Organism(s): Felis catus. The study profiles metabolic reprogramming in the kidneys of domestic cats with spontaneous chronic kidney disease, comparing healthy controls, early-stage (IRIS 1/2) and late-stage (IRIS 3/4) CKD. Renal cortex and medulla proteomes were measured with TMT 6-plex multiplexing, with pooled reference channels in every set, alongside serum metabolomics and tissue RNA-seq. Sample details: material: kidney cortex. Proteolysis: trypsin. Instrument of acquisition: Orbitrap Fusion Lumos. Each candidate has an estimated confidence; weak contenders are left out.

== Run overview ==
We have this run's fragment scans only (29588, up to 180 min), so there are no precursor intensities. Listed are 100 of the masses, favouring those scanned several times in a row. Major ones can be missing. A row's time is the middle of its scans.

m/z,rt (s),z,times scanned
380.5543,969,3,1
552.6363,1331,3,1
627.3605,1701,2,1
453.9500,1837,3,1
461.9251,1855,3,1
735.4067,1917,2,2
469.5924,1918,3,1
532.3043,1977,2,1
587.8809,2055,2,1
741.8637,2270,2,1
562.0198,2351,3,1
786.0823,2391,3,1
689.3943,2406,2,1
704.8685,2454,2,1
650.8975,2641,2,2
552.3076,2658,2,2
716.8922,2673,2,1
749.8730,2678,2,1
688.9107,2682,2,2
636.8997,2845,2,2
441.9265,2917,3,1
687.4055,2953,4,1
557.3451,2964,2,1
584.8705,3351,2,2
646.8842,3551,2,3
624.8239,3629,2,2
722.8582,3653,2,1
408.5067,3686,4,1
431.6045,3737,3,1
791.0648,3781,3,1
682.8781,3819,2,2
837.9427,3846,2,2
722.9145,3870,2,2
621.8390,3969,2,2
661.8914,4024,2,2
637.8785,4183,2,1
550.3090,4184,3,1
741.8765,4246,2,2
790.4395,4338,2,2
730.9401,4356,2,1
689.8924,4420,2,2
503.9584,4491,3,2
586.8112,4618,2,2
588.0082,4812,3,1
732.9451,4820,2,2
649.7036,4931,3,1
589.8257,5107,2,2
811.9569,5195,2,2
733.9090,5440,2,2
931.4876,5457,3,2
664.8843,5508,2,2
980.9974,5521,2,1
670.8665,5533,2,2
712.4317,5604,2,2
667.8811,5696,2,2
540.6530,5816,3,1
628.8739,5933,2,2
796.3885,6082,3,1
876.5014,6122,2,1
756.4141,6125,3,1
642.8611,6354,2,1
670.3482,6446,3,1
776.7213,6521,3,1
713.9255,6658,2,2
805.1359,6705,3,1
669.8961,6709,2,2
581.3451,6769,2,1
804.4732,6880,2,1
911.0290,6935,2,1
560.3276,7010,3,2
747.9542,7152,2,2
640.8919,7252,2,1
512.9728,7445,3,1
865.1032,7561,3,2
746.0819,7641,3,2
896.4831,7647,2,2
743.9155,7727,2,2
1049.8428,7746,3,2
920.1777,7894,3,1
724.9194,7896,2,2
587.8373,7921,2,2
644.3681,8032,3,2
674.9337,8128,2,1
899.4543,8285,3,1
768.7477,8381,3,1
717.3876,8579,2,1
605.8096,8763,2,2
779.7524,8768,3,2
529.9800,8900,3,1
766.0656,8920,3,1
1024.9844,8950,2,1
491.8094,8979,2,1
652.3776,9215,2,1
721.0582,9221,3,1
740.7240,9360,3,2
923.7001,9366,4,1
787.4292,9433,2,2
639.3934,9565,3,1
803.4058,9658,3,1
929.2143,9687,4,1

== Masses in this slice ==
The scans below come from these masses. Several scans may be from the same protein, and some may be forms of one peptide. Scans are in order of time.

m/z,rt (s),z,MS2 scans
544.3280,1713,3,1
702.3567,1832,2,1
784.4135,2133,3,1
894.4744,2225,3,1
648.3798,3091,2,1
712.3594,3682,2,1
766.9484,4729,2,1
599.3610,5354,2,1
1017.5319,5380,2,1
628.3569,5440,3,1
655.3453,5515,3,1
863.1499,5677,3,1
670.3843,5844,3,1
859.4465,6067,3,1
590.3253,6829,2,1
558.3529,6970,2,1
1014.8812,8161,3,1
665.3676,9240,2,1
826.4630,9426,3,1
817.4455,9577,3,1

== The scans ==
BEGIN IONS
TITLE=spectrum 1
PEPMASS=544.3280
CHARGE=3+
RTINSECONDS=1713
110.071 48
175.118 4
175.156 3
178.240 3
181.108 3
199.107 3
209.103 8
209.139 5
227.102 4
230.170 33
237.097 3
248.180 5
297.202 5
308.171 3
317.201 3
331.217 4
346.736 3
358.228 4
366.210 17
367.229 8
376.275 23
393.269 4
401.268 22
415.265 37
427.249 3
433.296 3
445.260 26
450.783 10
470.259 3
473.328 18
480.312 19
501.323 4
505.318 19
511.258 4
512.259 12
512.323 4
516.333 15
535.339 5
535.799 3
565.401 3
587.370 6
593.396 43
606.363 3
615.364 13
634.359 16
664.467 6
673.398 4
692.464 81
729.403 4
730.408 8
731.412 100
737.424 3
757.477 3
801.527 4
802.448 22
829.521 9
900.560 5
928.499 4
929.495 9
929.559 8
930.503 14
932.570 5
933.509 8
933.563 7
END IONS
Assignments:
H immonium 110.071
internal HA-CO 181.108
internal PE-CO 199.107
internal HA 209.103
internal PE 227.102
intact tag 230.170
b3++ 297.202
internal VHA 308.171
b4++ 346.736
y4++ 366.210
b1+ 367.229
y1+ 376.275
b5++ 415.265
b6++ 450.783
y6++ 470.259
b2+ 480.312
y2+ 505.318
a3+ 565.401
b3+ 593.396
y3+ 634.359
a4+ 664.467
b4+ 692.464
y4+ 731.412
a5+ 801.527
y5+ 802.448
b5+ 829.521
b6+ 900.560
Shortlist:
  [TMT6plex]-HLLVHAPEEK[TMT6plex] (almost certain)
From: ATP-citrate synthase (ACLY, A0ABI8A244)

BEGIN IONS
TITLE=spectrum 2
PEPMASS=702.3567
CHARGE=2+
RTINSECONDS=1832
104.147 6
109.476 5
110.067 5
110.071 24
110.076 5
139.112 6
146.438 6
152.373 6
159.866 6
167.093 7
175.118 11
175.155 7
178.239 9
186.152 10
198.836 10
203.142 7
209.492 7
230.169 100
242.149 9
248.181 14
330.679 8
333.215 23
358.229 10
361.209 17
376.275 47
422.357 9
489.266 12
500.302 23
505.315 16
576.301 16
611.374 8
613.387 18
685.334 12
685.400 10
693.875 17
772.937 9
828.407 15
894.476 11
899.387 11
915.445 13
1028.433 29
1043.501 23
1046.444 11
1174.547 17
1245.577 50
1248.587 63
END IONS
Assignments:
intact tag 230.169
a1+ 333.215
b1+ 361.209
y1+ 376.275
b2+ 489.266
y2+ 505.315
b3+ 576.301
y4+ 828.407
b5+ 899.387
y5+ 915.445
b6+ 1028.433
y6+ 1043.501
Shortlist:
  [TMT6plex]-MQSC[Carbamidomethyl]YEK[TMT6plex] (almost certain)
From: PH domain-containing protein (NIBAN2, A0ABI7ZUD5)

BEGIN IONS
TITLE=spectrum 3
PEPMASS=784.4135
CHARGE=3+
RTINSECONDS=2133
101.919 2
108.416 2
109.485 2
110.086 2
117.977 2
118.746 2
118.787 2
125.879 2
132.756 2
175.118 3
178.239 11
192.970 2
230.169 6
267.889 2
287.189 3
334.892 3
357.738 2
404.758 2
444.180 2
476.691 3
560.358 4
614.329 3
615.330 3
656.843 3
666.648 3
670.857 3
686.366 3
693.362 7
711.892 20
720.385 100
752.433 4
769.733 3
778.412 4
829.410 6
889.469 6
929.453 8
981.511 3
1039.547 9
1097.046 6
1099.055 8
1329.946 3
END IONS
Assignments:
y1+ 175.118
intact tag 230.169
b1+ 287.189
b5+ 615.330
b13++ 656.843
b6+ 686.366
y14++ 711.892
p-H2O+++ 778.412
y8+ 829.410
b18++ 889.469
b9+ 929.453
b20++ 981.511
y10+ 1039.547
Shortlist:
  [TMT6plex]-GEGAAAAGDGLGRPLGPTPSQSR (highly likely)
From: Solute carrier family 12 member 2 (SLC12A2, A0ABI7YV03)

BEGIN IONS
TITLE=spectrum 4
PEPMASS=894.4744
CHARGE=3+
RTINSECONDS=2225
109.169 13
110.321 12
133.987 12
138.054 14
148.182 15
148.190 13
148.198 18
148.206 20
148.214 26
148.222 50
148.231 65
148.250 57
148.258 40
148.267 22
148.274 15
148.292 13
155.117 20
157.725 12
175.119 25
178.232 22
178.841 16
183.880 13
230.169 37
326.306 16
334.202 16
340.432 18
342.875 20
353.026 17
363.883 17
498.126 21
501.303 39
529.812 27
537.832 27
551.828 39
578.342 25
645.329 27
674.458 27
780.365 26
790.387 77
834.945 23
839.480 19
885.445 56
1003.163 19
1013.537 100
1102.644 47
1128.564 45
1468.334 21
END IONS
Assignments:
y1+ 175.119
intact tag 230.169
b5++ 501.303
b6++ 551.828
y6+ 645.329
b2+ 674.458
y15++ 790.387
b11++ 834.945
y10+ 1013.537
b6+ 1102.644
y11+ 1128.564
Shortlist:
  [TMT6plex]-SK[TMT6plex]PTETPPEQN[Deamidated]GPLTPQASSR (highly likely)
From: Synaptosomal-associated protein 29 (SNAP29, A0ABI8ADG3)

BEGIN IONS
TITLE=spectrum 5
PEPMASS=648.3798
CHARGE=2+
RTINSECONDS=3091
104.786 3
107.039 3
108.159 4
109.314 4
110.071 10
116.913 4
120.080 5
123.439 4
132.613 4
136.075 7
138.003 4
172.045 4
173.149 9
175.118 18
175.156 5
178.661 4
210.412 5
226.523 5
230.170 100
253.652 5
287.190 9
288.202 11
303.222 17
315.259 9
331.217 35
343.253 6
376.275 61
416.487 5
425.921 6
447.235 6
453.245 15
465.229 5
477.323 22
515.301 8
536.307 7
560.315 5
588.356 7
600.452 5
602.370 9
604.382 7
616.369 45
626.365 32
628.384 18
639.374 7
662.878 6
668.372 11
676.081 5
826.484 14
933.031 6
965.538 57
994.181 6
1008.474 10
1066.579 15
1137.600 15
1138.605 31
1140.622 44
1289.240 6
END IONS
Assignments:
y1+ 175.118
intact tag 230.170
a1+ 303.222
b1+ 331.217
y4-NH3+ 453.245
b3+ 515.301
b4+ 628.384
p-H2O++ 639.374
y6+ 668.372
b6+ 826.484
y9+ 965.538
Shortlist:
  [TMT6plex]-TPSLPTPPTR (more likely than not)
From: Microtubule-associated protein (MAPT, A0ABI7XER1), if the peptide is right

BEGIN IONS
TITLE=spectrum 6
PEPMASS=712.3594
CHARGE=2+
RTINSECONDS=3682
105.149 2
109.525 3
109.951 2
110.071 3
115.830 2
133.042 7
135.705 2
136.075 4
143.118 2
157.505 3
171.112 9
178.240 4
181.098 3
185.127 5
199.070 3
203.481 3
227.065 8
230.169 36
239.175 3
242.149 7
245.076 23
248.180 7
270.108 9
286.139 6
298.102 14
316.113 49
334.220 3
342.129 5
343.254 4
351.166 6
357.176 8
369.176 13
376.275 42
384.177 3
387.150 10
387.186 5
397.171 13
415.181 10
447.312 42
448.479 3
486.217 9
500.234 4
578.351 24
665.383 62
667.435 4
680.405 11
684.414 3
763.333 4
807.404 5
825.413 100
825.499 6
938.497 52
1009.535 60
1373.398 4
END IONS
Assignments:
C(cam) immonium 133.042
internal AV-CO 143.118
internal AV 171.112
internal AL 185.127
b2-H2O+ 227.065
intact tag 230.169
internal AVA 242.149
b2+ 245.076
internal DAV 286.139
b3-H2O+ 298.102
b3+ 316.113
internal DAVA 357.176
y1+ 376.275
a4+ 387.186
b4-H2O+ 397.171
b4+ 415.181
y2+ 447.312
b5+ 486.217
y3+ 578.351
y4+ 665.383
y5-H2O+ 807.404
y5+ 825.413
y6+ 938.497
y7+ 1009.535
Shortlist:
  EDAVALC[Carbamidomethyl]SMAK[TMT6plex] (almost certain)
From: Acyl-CoA dehydrogenase family member 8 (ACAD8, A0ABI7XAX1)

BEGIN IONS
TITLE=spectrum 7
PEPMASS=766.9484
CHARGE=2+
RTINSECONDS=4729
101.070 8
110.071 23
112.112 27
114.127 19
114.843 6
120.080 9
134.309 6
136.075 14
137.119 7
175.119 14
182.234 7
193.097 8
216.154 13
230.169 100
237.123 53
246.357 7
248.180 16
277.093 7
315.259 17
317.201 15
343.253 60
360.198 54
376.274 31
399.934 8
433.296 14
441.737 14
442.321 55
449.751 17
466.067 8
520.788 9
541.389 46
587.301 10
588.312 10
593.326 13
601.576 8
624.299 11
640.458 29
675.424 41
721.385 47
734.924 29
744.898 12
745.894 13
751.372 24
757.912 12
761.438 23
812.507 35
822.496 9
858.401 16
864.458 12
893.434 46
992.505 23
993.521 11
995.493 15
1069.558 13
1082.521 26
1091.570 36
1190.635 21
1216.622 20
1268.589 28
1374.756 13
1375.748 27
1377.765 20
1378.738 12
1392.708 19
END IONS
Assignments:
intact tag 230.169
a1+ 315.259
b1+ 343.253
y1+ 376.274
y2+ 433.296
b2+ 442.321
b3+ 541.389
y3+ 593.326
b4+ 640.458
y5+ 721.385
b6+ 812.507
y7+ 893.434
y8+ 992.505
y9+ 1091.570
y10+ 1190.635
Shortlist:
  [TMT6plex]-LVVVGDGAC[Carbamidomethyl]GK[TMT6plex] (almost certain)
From: Ras homolog family member B (RHOB, A0ABI7X2F6)

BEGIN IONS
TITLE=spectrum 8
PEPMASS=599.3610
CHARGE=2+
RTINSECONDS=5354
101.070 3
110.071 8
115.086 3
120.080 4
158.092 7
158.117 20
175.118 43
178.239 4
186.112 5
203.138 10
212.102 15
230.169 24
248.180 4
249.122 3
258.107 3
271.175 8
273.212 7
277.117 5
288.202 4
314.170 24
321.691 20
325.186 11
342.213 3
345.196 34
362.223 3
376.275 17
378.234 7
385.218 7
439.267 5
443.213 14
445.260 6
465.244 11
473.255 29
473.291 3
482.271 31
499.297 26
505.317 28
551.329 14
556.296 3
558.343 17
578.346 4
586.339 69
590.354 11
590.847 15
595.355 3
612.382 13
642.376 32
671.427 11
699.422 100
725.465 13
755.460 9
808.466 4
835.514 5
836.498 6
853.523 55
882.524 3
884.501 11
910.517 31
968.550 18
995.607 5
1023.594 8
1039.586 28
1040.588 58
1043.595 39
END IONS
Assignments:
Q immonium 101.070
y1-NH3+ 158.092
y1+ 175.118
internal PN 212.102
intact tag 230.169
y2-NH3+ 271.175
y2+ 288.202
internal LPN 325.186
b1+ 345.196
y3-NH3+ 385.218
a2+ 445.260
b2+ 473.255
y4-NH3+ 482.271
y4+ 499.297
a3+ 558.343
b3+ 586.339
p-H2O++ 590.354
p-NH3++ 590.847
y5-NH3+ 595.355
y5+ 612.382
a4+ 671.427
b4+ 699.422
y6+ 725.465
y7-NH3+ 836.498
y7+ 853.523
a6+ 882.524
b6+ 910.517
a7+ 995.607
b7+ 1023.594
Shortlist:
  [TMT6plex]-DQLLPNLR (almost certain)
From: Pterin-4-alpha-carbinolamine dehydratase (RAB7A, A0ABI7XPK8)

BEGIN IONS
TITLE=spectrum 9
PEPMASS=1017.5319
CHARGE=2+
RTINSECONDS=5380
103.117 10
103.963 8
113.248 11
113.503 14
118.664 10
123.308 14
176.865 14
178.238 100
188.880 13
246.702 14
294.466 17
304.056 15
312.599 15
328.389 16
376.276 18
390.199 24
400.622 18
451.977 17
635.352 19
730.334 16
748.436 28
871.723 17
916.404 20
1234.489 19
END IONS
Assignments:
y1+ 376.276
b1+ 390.199
y4+ 635.352
b4+ 730.334
y5+ 748.436
b6+ 916.404
Shortlist:
  [TMT6plex]-C[Carbamidomethyl]NPEEGGITVLGSDK[TMT6plex] (highly likely)
From: Kynurenine 3-monooxygenase (KMO, A0ABI7WF44)

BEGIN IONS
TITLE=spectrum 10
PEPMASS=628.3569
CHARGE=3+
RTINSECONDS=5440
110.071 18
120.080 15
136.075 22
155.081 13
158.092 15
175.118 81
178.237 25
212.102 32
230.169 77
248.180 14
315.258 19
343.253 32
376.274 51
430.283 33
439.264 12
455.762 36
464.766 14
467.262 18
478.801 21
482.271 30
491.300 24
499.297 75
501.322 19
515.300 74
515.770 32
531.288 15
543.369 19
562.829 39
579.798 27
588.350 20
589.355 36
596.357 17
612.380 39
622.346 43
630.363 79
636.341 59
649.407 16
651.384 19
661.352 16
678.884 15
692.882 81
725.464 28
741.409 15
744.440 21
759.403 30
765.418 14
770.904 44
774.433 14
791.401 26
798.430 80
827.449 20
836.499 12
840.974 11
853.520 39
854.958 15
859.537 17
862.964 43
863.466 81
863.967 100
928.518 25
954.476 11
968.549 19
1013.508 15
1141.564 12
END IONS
Compared with scan 8, the neutral mass is about 685.34 Da heavier. The peaks in common include that scan's y1+, y4+, y5+, y6+ and y7+.
Assignments:
y1-NH3+ 158.092
y1+ 175.118
internal PN 212.102
intact tag 230.169
a1+ 315.258
b1+ 343.253
b2+ 430.283
y4-NH3+ 482.271
y4+ 499.297
b3+ 501.322
b7++ 515.770
y9++ 562.829
b8++ 579.798
y5+ 612.380
p-H2O+++ 622.346
b4+ 630.363
b9++ 636.341
b10++ 692.882
y6+ 725.464
b11++ 741.409
b5+ 759.403
y13++ 770.904
b12++ 798.430
y7-NH3+ 836.499
y7+ 853.520
y8+ 968.549
b7-NH3+ 1013.508
b8-NH3+ 1141.564
Shortlist:
  [TMT6plex]-LSAEERDQLLPNLR (almost certain)
From: Pterin-4-alpha-carbinolamine dehydratase (RAB7A, A0ABI7XPK8)

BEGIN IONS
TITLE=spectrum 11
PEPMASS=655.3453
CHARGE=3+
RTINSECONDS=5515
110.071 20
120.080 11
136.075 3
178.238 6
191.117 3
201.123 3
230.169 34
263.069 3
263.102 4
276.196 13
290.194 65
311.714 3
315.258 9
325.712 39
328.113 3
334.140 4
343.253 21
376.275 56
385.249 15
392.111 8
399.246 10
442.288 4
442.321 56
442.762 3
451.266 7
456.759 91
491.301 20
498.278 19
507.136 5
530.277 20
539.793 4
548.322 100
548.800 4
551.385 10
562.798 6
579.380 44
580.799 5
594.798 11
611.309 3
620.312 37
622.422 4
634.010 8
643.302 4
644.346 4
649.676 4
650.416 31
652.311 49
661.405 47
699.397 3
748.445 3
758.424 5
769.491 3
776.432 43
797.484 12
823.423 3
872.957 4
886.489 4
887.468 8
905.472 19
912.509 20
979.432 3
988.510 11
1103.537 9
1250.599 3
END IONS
Assignments:
H immonium 110.071
F immonium 120.080
intact tag 230.169
internal DM[Oxidation] 263.069
internal FD 263.102
b3++ 290.194
a1+ 315.258
b4++ 325.712
internal AFD 334.140
b1+ 343.253
y1+ 376.275
internal DM[Oxidation]E 392.111
b5++ 399.246
b2+ 442.321
b6++ 456.759
y2+ 491.301
internal DM[Oxidation]ED 507.136
b7++ 530.277
y3+ 548.322
a3+ 551.385
b3+ 579.380
b8++ 594.798
a4+ 622.422
p-CH4SO+++ 634.010
b9-H2O++ 643.302
b4+ 650.416
b9++ 652.311
y4+ 661.405
y5-H2O+ 758.424
a5+ 769.491
y5+ 776.432
b5+ 797.484
y6-H2O+ 887.468
y6+ 905.472
b6+ 912.509
y7-CH4SO+ 988.510
y8-CH4SO+ 1103.537
y9-CH4SO+ 1250.599
Shortlist:
  [TMT6plex]-IVHAFDM[Oxidation]EDLGDK[TMT6plex] (almost certain)
From: CDGSH iron-sulfur domain-containing protein 2 (CISD1, A0ABI7Z8T9)

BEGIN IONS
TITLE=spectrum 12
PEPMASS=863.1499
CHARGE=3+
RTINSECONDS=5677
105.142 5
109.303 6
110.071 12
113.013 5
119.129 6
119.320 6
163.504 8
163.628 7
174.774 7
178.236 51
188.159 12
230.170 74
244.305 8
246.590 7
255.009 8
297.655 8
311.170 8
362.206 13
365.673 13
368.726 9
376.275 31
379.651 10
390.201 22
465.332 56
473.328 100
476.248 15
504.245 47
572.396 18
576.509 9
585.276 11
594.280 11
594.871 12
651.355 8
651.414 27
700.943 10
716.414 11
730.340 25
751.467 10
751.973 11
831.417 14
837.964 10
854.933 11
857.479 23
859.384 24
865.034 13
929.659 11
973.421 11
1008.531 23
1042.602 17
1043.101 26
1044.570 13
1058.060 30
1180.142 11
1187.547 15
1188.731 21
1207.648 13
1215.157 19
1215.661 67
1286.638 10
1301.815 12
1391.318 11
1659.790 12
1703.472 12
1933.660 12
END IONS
Relative to scan 9, the neutral mass is about 553.38 Da heavier. Recurring here: scan 9's b1+, b4+ and y1+. Moved by the same mass: that scan's y4+ to 1188.731 (y7+ here), y5+ to 1301.815 (y8+ here).
Assignments:
intact tag 230.170
a1+ 362.206
y1+ 376.275
b1+ 390.201
y4++ 465.332
y2+ 473.328
a2+ 476.248
b2+ 504.245
y3+ 572.396
y7++ 594.871
y8++ 651.414
y9++ 700.943
b4+ 730.340
y10++ 751.467
y10++ isotope 751.973
p-NH3+++ 857.479
b5+ 859.384
y13++ 865.034
y4+ 929.659
b7+ 973.421
b15++ 1008.531
y16++ 1042.602
y16++ isotope 1043.101
b16++ 1058.060
b9+ 1187.547
y7+ 1188.731
b10+ 1286.638
y8+ 1301.815
Shortlist:
  [TMT6plex]-C[Carbamidomethyl]NPEEGGITVLGSDK[TMT6plex]VPK[TMT6plex] (almost certain)
From: Kynurenine 3-monooxygenase (KMO, A0ABI7WF44)

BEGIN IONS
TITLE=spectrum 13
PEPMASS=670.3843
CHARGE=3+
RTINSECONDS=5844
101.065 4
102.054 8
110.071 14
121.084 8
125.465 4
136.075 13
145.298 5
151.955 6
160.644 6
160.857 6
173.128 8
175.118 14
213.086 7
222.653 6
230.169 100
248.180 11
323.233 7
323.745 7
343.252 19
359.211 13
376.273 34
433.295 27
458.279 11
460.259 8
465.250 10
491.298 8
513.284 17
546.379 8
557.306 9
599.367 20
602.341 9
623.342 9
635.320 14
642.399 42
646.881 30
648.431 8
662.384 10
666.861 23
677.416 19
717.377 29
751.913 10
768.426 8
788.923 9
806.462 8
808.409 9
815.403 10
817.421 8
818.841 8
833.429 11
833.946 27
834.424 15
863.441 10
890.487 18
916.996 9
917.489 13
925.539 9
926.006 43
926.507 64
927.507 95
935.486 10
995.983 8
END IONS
Assignments:
E immonium 102.054
intact tag 230.169
b1+ 343.252
y1+ 376.273
y2+ 433.295
y3+ 546.379
b6++ 602.341
y7++ 646.881
b7++ 666.861
y4+ 677.416
b4+ 717.377
y9++ 768.426
b9++ 788.923
y5+ 806.462
y10++ 833.946
y6-H2O+ 917.489
Shortlist:
  [TMT6plex]-LMQDK[TMT6plex]EEMIGK[TMT6plex] (almost certain)
From: Pro-apoptotic WT1 regulator (PAWR, A0ABI7X3Y7)

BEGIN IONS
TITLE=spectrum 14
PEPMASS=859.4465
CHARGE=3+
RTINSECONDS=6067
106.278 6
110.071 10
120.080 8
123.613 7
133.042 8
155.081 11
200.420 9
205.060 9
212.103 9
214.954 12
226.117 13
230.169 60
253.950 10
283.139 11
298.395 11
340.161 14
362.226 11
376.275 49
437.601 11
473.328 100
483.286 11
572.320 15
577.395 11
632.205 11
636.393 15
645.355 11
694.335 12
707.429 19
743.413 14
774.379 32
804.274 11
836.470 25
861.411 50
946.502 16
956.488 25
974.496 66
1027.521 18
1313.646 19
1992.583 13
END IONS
Assignments:
internal PG 155.081
internal PGG 212.103
internal AGP 226.117
intact tag 230.169
internal PGGA 283.139
internal PGGAG 340.161
y1+ 376.275
y2+ 473.328
b3+ 572.320
y3+ 636.393
y4+ 707.429
b5+ 774.379
y5+ 836.470
b6+ 861.411
a7+ 946.502
b7-H2O+ 956.488
b7+ 974.496
b12+ 1313.646
Shortlist:
  [TMT6plex]-LNDSDSIPGGAGPAASTEAYPK[TMT6plex] (highly likely)
From: Synaptosomal-associated protein 29 (SNAP29, A0ABI8ADG3)

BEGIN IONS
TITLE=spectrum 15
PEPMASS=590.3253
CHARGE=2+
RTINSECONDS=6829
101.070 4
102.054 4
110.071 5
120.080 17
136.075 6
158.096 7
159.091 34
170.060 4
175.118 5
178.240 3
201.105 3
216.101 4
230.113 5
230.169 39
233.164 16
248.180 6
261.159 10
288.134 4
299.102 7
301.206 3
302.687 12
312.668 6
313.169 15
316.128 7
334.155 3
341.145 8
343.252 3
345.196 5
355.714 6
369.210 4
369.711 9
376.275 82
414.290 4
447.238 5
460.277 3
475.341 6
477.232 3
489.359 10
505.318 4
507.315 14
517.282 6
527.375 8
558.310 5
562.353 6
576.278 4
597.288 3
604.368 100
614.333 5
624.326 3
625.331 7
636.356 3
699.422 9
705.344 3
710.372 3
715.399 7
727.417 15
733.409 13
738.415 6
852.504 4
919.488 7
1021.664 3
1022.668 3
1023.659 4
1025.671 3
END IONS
Assignments:
E immonium 102.054
F immonium 120.080
W immonium 159.091
intact tag 230.169
a2+ 233.164
b2+ 261.159
internal WE-CO 288.134
internal WE 316.128
internal FW 334.155
y1+ 376.275
b3+ 447.238
y2+ 507.315
b4+ 576.278
y3+ 604.368
y4-H2O+ 715.399
y4+ 733.409
y5+ 919.488
Shortlist:
  LFWEPMK[TMT6plex] (almost certain)
From: Glutathione peroxidase (GPX3, A0ABI7YDU6)

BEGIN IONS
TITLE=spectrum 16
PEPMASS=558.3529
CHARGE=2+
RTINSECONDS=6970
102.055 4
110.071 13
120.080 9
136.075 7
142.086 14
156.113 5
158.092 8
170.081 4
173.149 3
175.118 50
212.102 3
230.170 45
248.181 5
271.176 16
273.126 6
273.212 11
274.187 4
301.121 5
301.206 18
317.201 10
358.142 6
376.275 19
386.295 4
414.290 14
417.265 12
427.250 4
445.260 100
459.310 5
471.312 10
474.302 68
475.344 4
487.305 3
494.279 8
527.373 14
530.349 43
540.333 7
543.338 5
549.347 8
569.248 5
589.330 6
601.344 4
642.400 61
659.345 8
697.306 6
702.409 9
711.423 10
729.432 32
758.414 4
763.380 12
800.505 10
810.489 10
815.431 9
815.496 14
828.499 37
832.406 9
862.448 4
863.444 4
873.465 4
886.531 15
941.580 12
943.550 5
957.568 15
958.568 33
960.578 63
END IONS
Assignments:
y1-NH3+ 158.092
y1+ 175.118
intact tag 230.170
y2-NH3+ 271.176
a1+ 273.212
b1+ 301.206
a2+ 386.295
b2+ 414.290
y4+ 474.302
b3+ 527.373
p-H2O++ 549.347
y5+ 589.330
b4+ 642.400
y6+ 702.409
b5-H2O+ 711.423
b5+ 729.432
a6+ 800.505
b6-H2O+ 810.489
y7+ 815.496
b6+ 828.499
b7+ 941.580
Shortlist:
  [TMT6plex]-ALIDSVLR (almost certain)
From: Caspase-1 (CASP1, Q9MZV6)

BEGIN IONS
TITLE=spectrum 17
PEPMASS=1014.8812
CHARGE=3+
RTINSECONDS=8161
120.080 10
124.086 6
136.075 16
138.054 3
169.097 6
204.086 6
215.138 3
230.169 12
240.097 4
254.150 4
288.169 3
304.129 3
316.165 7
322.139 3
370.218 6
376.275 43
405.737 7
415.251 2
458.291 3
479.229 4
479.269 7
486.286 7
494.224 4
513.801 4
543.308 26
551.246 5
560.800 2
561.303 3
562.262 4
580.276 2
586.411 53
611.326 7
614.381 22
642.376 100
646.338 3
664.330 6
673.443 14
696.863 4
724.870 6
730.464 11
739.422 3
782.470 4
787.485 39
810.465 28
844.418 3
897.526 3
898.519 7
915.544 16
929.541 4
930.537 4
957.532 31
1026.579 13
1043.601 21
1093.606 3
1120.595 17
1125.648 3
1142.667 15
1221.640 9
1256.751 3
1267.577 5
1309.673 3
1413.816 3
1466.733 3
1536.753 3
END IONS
Assignments:
F immonium 120.080
Y immonium 136.075
internal PA 169.097
internal TL 215.138
intact tag 230.169
internal GVP 254.150
internal TGY-H2O 304.129
internal PAF 316.165
internal TGY 322.139
y1+ 376.275
b3+ 415.251
a4+ 458.291
internal PAFY 479.229
b4+ 486.286
b5+ 543.308
internal PAFYT 580.276
y3+ 586.411
a6+ 614.381
b6+ 642.376
y4+ 673.443
y5+ 730.464
b7+ 739.422
a8+ 782.470
y6+ 787.485
b8+ 810.465
y7-H2O+ 897.526
y7-NH3+ 898.519
y7+ 915.544
a9+ 929.541
a9+ isotope 930.537
b9+ 957.532
y8-NH3+ 1026.579
y8+ 1043.601
b10+ 1120.595
y9-NH3+ 1125.648
y9+ 1142.667
b11+ 1221.640
y12+ 1413.816
b14+ 1466.733
Shortlist:
  [TMT6plex]-AGGAGVPAFYTSTGYGTLVQQGGSPIK[TMT6plex] (almost certain)
From: Succinyl-CoA:3-ketoacid-coenzyme A transferase (OXCT1, A0ABI7Z214)

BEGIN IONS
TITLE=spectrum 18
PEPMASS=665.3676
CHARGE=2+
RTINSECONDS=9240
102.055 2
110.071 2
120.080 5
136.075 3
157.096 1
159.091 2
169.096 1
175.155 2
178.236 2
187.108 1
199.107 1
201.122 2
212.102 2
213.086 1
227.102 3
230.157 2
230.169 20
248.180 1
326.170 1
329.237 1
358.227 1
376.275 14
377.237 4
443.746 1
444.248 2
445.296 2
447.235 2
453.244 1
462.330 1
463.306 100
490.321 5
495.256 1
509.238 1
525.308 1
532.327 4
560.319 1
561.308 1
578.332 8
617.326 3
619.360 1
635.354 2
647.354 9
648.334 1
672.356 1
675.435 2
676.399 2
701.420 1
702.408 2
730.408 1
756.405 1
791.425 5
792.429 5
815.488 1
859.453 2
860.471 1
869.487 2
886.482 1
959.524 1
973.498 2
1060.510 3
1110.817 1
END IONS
Assignments: nothing assigned
Shortlist: unknown

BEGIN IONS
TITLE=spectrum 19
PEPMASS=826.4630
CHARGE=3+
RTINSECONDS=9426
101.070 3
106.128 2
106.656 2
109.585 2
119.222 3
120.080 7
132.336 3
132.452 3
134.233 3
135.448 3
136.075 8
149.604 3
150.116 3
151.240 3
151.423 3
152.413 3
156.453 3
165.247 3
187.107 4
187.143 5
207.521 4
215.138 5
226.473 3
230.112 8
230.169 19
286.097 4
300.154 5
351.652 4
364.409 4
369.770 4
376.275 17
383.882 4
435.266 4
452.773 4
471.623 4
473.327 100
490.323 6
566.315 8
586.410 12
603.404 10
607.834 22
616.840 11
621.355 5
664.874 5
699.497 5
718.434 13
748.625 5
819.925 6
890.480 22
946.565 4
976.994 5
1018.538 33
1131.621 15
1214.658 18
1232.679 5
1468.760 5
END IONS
Assignments:
Q immonium 101.070
F immonium 120.080
internal LT-CO 187.143
internal LT 215.138
intact tag 230.169
internal LAD 300.154
y1+ 376.275
y2+ 473.327
b2+ 490.323
y3+ 586.410
b3+ 603.404
y10-H2O++ 664.874
y4+ 699.497
b4+ 718.434
b6+ 890.480
y6+ 946.565
b7+ 1018.538
b8+ 1131.621
b9-H2O+ 1214.658
b9+ 1232.679
Shortlist:
  [TMT6plex]-LFLDGDQLTLADC[Carbamidomethyl]SLLPK[TMT6plex] (almost certain)
From: CLIC N-terminal domain-containing protein (CLIC2, A0ABI7VSX9)

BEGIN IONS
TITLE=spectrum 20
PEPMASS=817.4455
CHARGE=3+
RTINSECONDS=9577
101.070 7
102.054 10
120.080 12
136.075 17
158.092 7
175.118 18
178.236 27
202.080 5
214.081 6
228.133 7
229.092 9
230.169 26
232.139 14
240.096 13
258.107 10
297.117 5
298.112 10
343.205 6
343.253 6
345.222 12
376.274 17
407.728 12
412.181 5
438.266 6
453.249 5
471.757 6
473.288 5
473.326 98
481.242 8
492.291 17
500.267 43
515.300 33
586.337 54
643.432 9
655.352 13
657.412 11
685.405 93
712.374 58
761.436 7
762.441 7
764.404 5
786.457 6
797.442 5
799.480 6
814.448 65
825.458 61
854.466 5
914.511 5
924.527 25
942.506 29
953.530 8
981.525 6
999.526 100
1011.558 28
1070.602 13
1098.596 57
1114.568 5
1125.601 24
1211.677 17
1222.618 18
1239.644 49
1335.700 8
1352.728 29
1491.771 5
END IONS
Assignments:
Q immonium 101.070
E immonium 102.054
F immonium 120.080
Y immonium 136.075
y1-NH3+ 158.092
y1+ 175.118
internal NS 202.080
internal IN 228.133
internal NN 229.092
intact tag 230.169
y2+ 232.139
internal EQ-H2O 240.096
internal EQ 258.107
b1+ 343.253
y3+ 345.222
internal LGYF 481.242
y4+ 492.291
b3+ 515.300
b4+ 586.337
y5+ 655.352
a5+ 657.412
b5+ 685.405
y6+ 712.374
a6+ 786.457
b6+ 814.448
y7+ 825.458
a7+ 914.511
y8+ 924.527
b7+ 942.506
b8-H2O+ 981.525
b8+ 999.526
y9+ 1011.558
a9+ 1070.602
b9+ 1098.596
y10+ 1125.601
b10+ 1211.677
y11-NH3+ 1222.618
y11+ 1239.644
y12-NH3+ 1335.700
y12+ 1352.728
Shortlist:
  [TMT6plex]-LGDAVEQGVINNSVLGYFIGR (almost certain)
From: Glycine--tRNA ligase (A0ABI7YAH7)

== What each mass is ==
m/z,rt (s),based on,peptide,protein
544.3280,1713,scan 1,[TMT6plex]-HLLVHAPEEK[TMT6plex],ACLY
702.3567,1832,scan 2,[TMT6plex]-MQSC[Carbamidomethyl]YEK[TMT6plex],NIBAN2
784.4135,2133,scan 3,[TMT6plex]-GEGAAAAGDGLGRPLGPTPSQSR,SLC12A2
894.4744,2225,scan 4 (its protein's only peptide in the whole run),[TMT6plex]-SK[TMT6plex]PTETPPEQN[Deamidated]GPLTPQASSR,SNAP29 (rests on one peptide)
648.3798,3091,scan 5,[TMT6plex]-TPSLPTPPTR (uncertain),"MAPT, if the peptide is right"
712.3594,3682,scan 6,EDAVALC[Carbamidomethyl]SMAK[TMT6plex],ACAD8
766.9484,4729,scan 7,[TMT6plex]-LVVVGDGAC[Carbamidomethyl]GK[TMT6plex],RHOB
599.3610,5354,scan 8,[TMT6plex]-DQLLPNLR,RAB7A
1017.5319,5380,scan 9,[TMT6plex]-C[Carbamidomethyl]NPEEGGITVLGSDK[TMT6plex],KMO
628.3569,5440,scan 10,[TMT6plex]-LSAEERDQLLPNLR,RAB7A
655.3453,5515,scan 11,[TMT6plex]-IVHAFDM[Oxidation]EDLGDK[TMT6plex],CISD1
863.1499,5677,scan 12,[TMT6plex]-C[Carbamidomethyl]NPEEGGITVLGSDK[TMT6plex]VPK[TMT6plex],KMO
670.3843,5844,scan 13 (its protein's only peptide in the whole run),[TMT6plex]-LMQDK[TMT6plex]EEMIGK[TMT6plex],PAWR (rests on one peptide)
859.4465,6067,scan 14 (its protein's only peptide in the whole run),[TMT6plex]-LNDSDSIPGGAGPAASTEAYPK[TMT6plex],SNAP29 (rests on one peptide)
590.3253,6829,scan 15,LFWEPMK[TMT6plex],GPX3
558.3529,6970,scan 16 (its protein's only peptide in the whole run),[TMT6plex]-ALIDSVLR,CASP1 (rests on one peptide)
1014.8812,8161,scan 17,[TMT6plex]-AGGAGVPAFYTSTGYGTLVQQGGSPIK[TMT6plex],OXCT1
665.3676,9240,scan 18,unknown,-
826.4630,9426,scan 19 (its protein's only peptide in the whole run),[TMT6plex]-LFLDGDQLTLADC[Carbamidomethyl]SLLPK[TMT6plex],CLIC2 (rests on one peptide)
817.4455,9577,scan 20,[TMT6plex]-LGDAVEQGVINNSVLGYFIGR,Glycine--tRNA ligase (A0ABI7YAH7)

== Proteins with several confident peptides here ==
- Scans 4 and 14: 2 peptides of Synaptosomal-associated protein 29 (SNAP29, A0ABI8ADG3). These scans cover residues 125-145 and 170-191 of its 258 residues.
- Scans 8 and 10: 2 peptides of Pterin-4-alpha-carbinolamine dehydratase (RAB7A, A0ABI7XPK8). These scans cover residues 97-110 of its 193 residues.
- Scans 9 and 12: 2 peptides of Kynurenine 3-monooxygenase (KMO, A0ABI7WF44). These scans cover residues 139-156 of its 477 residues.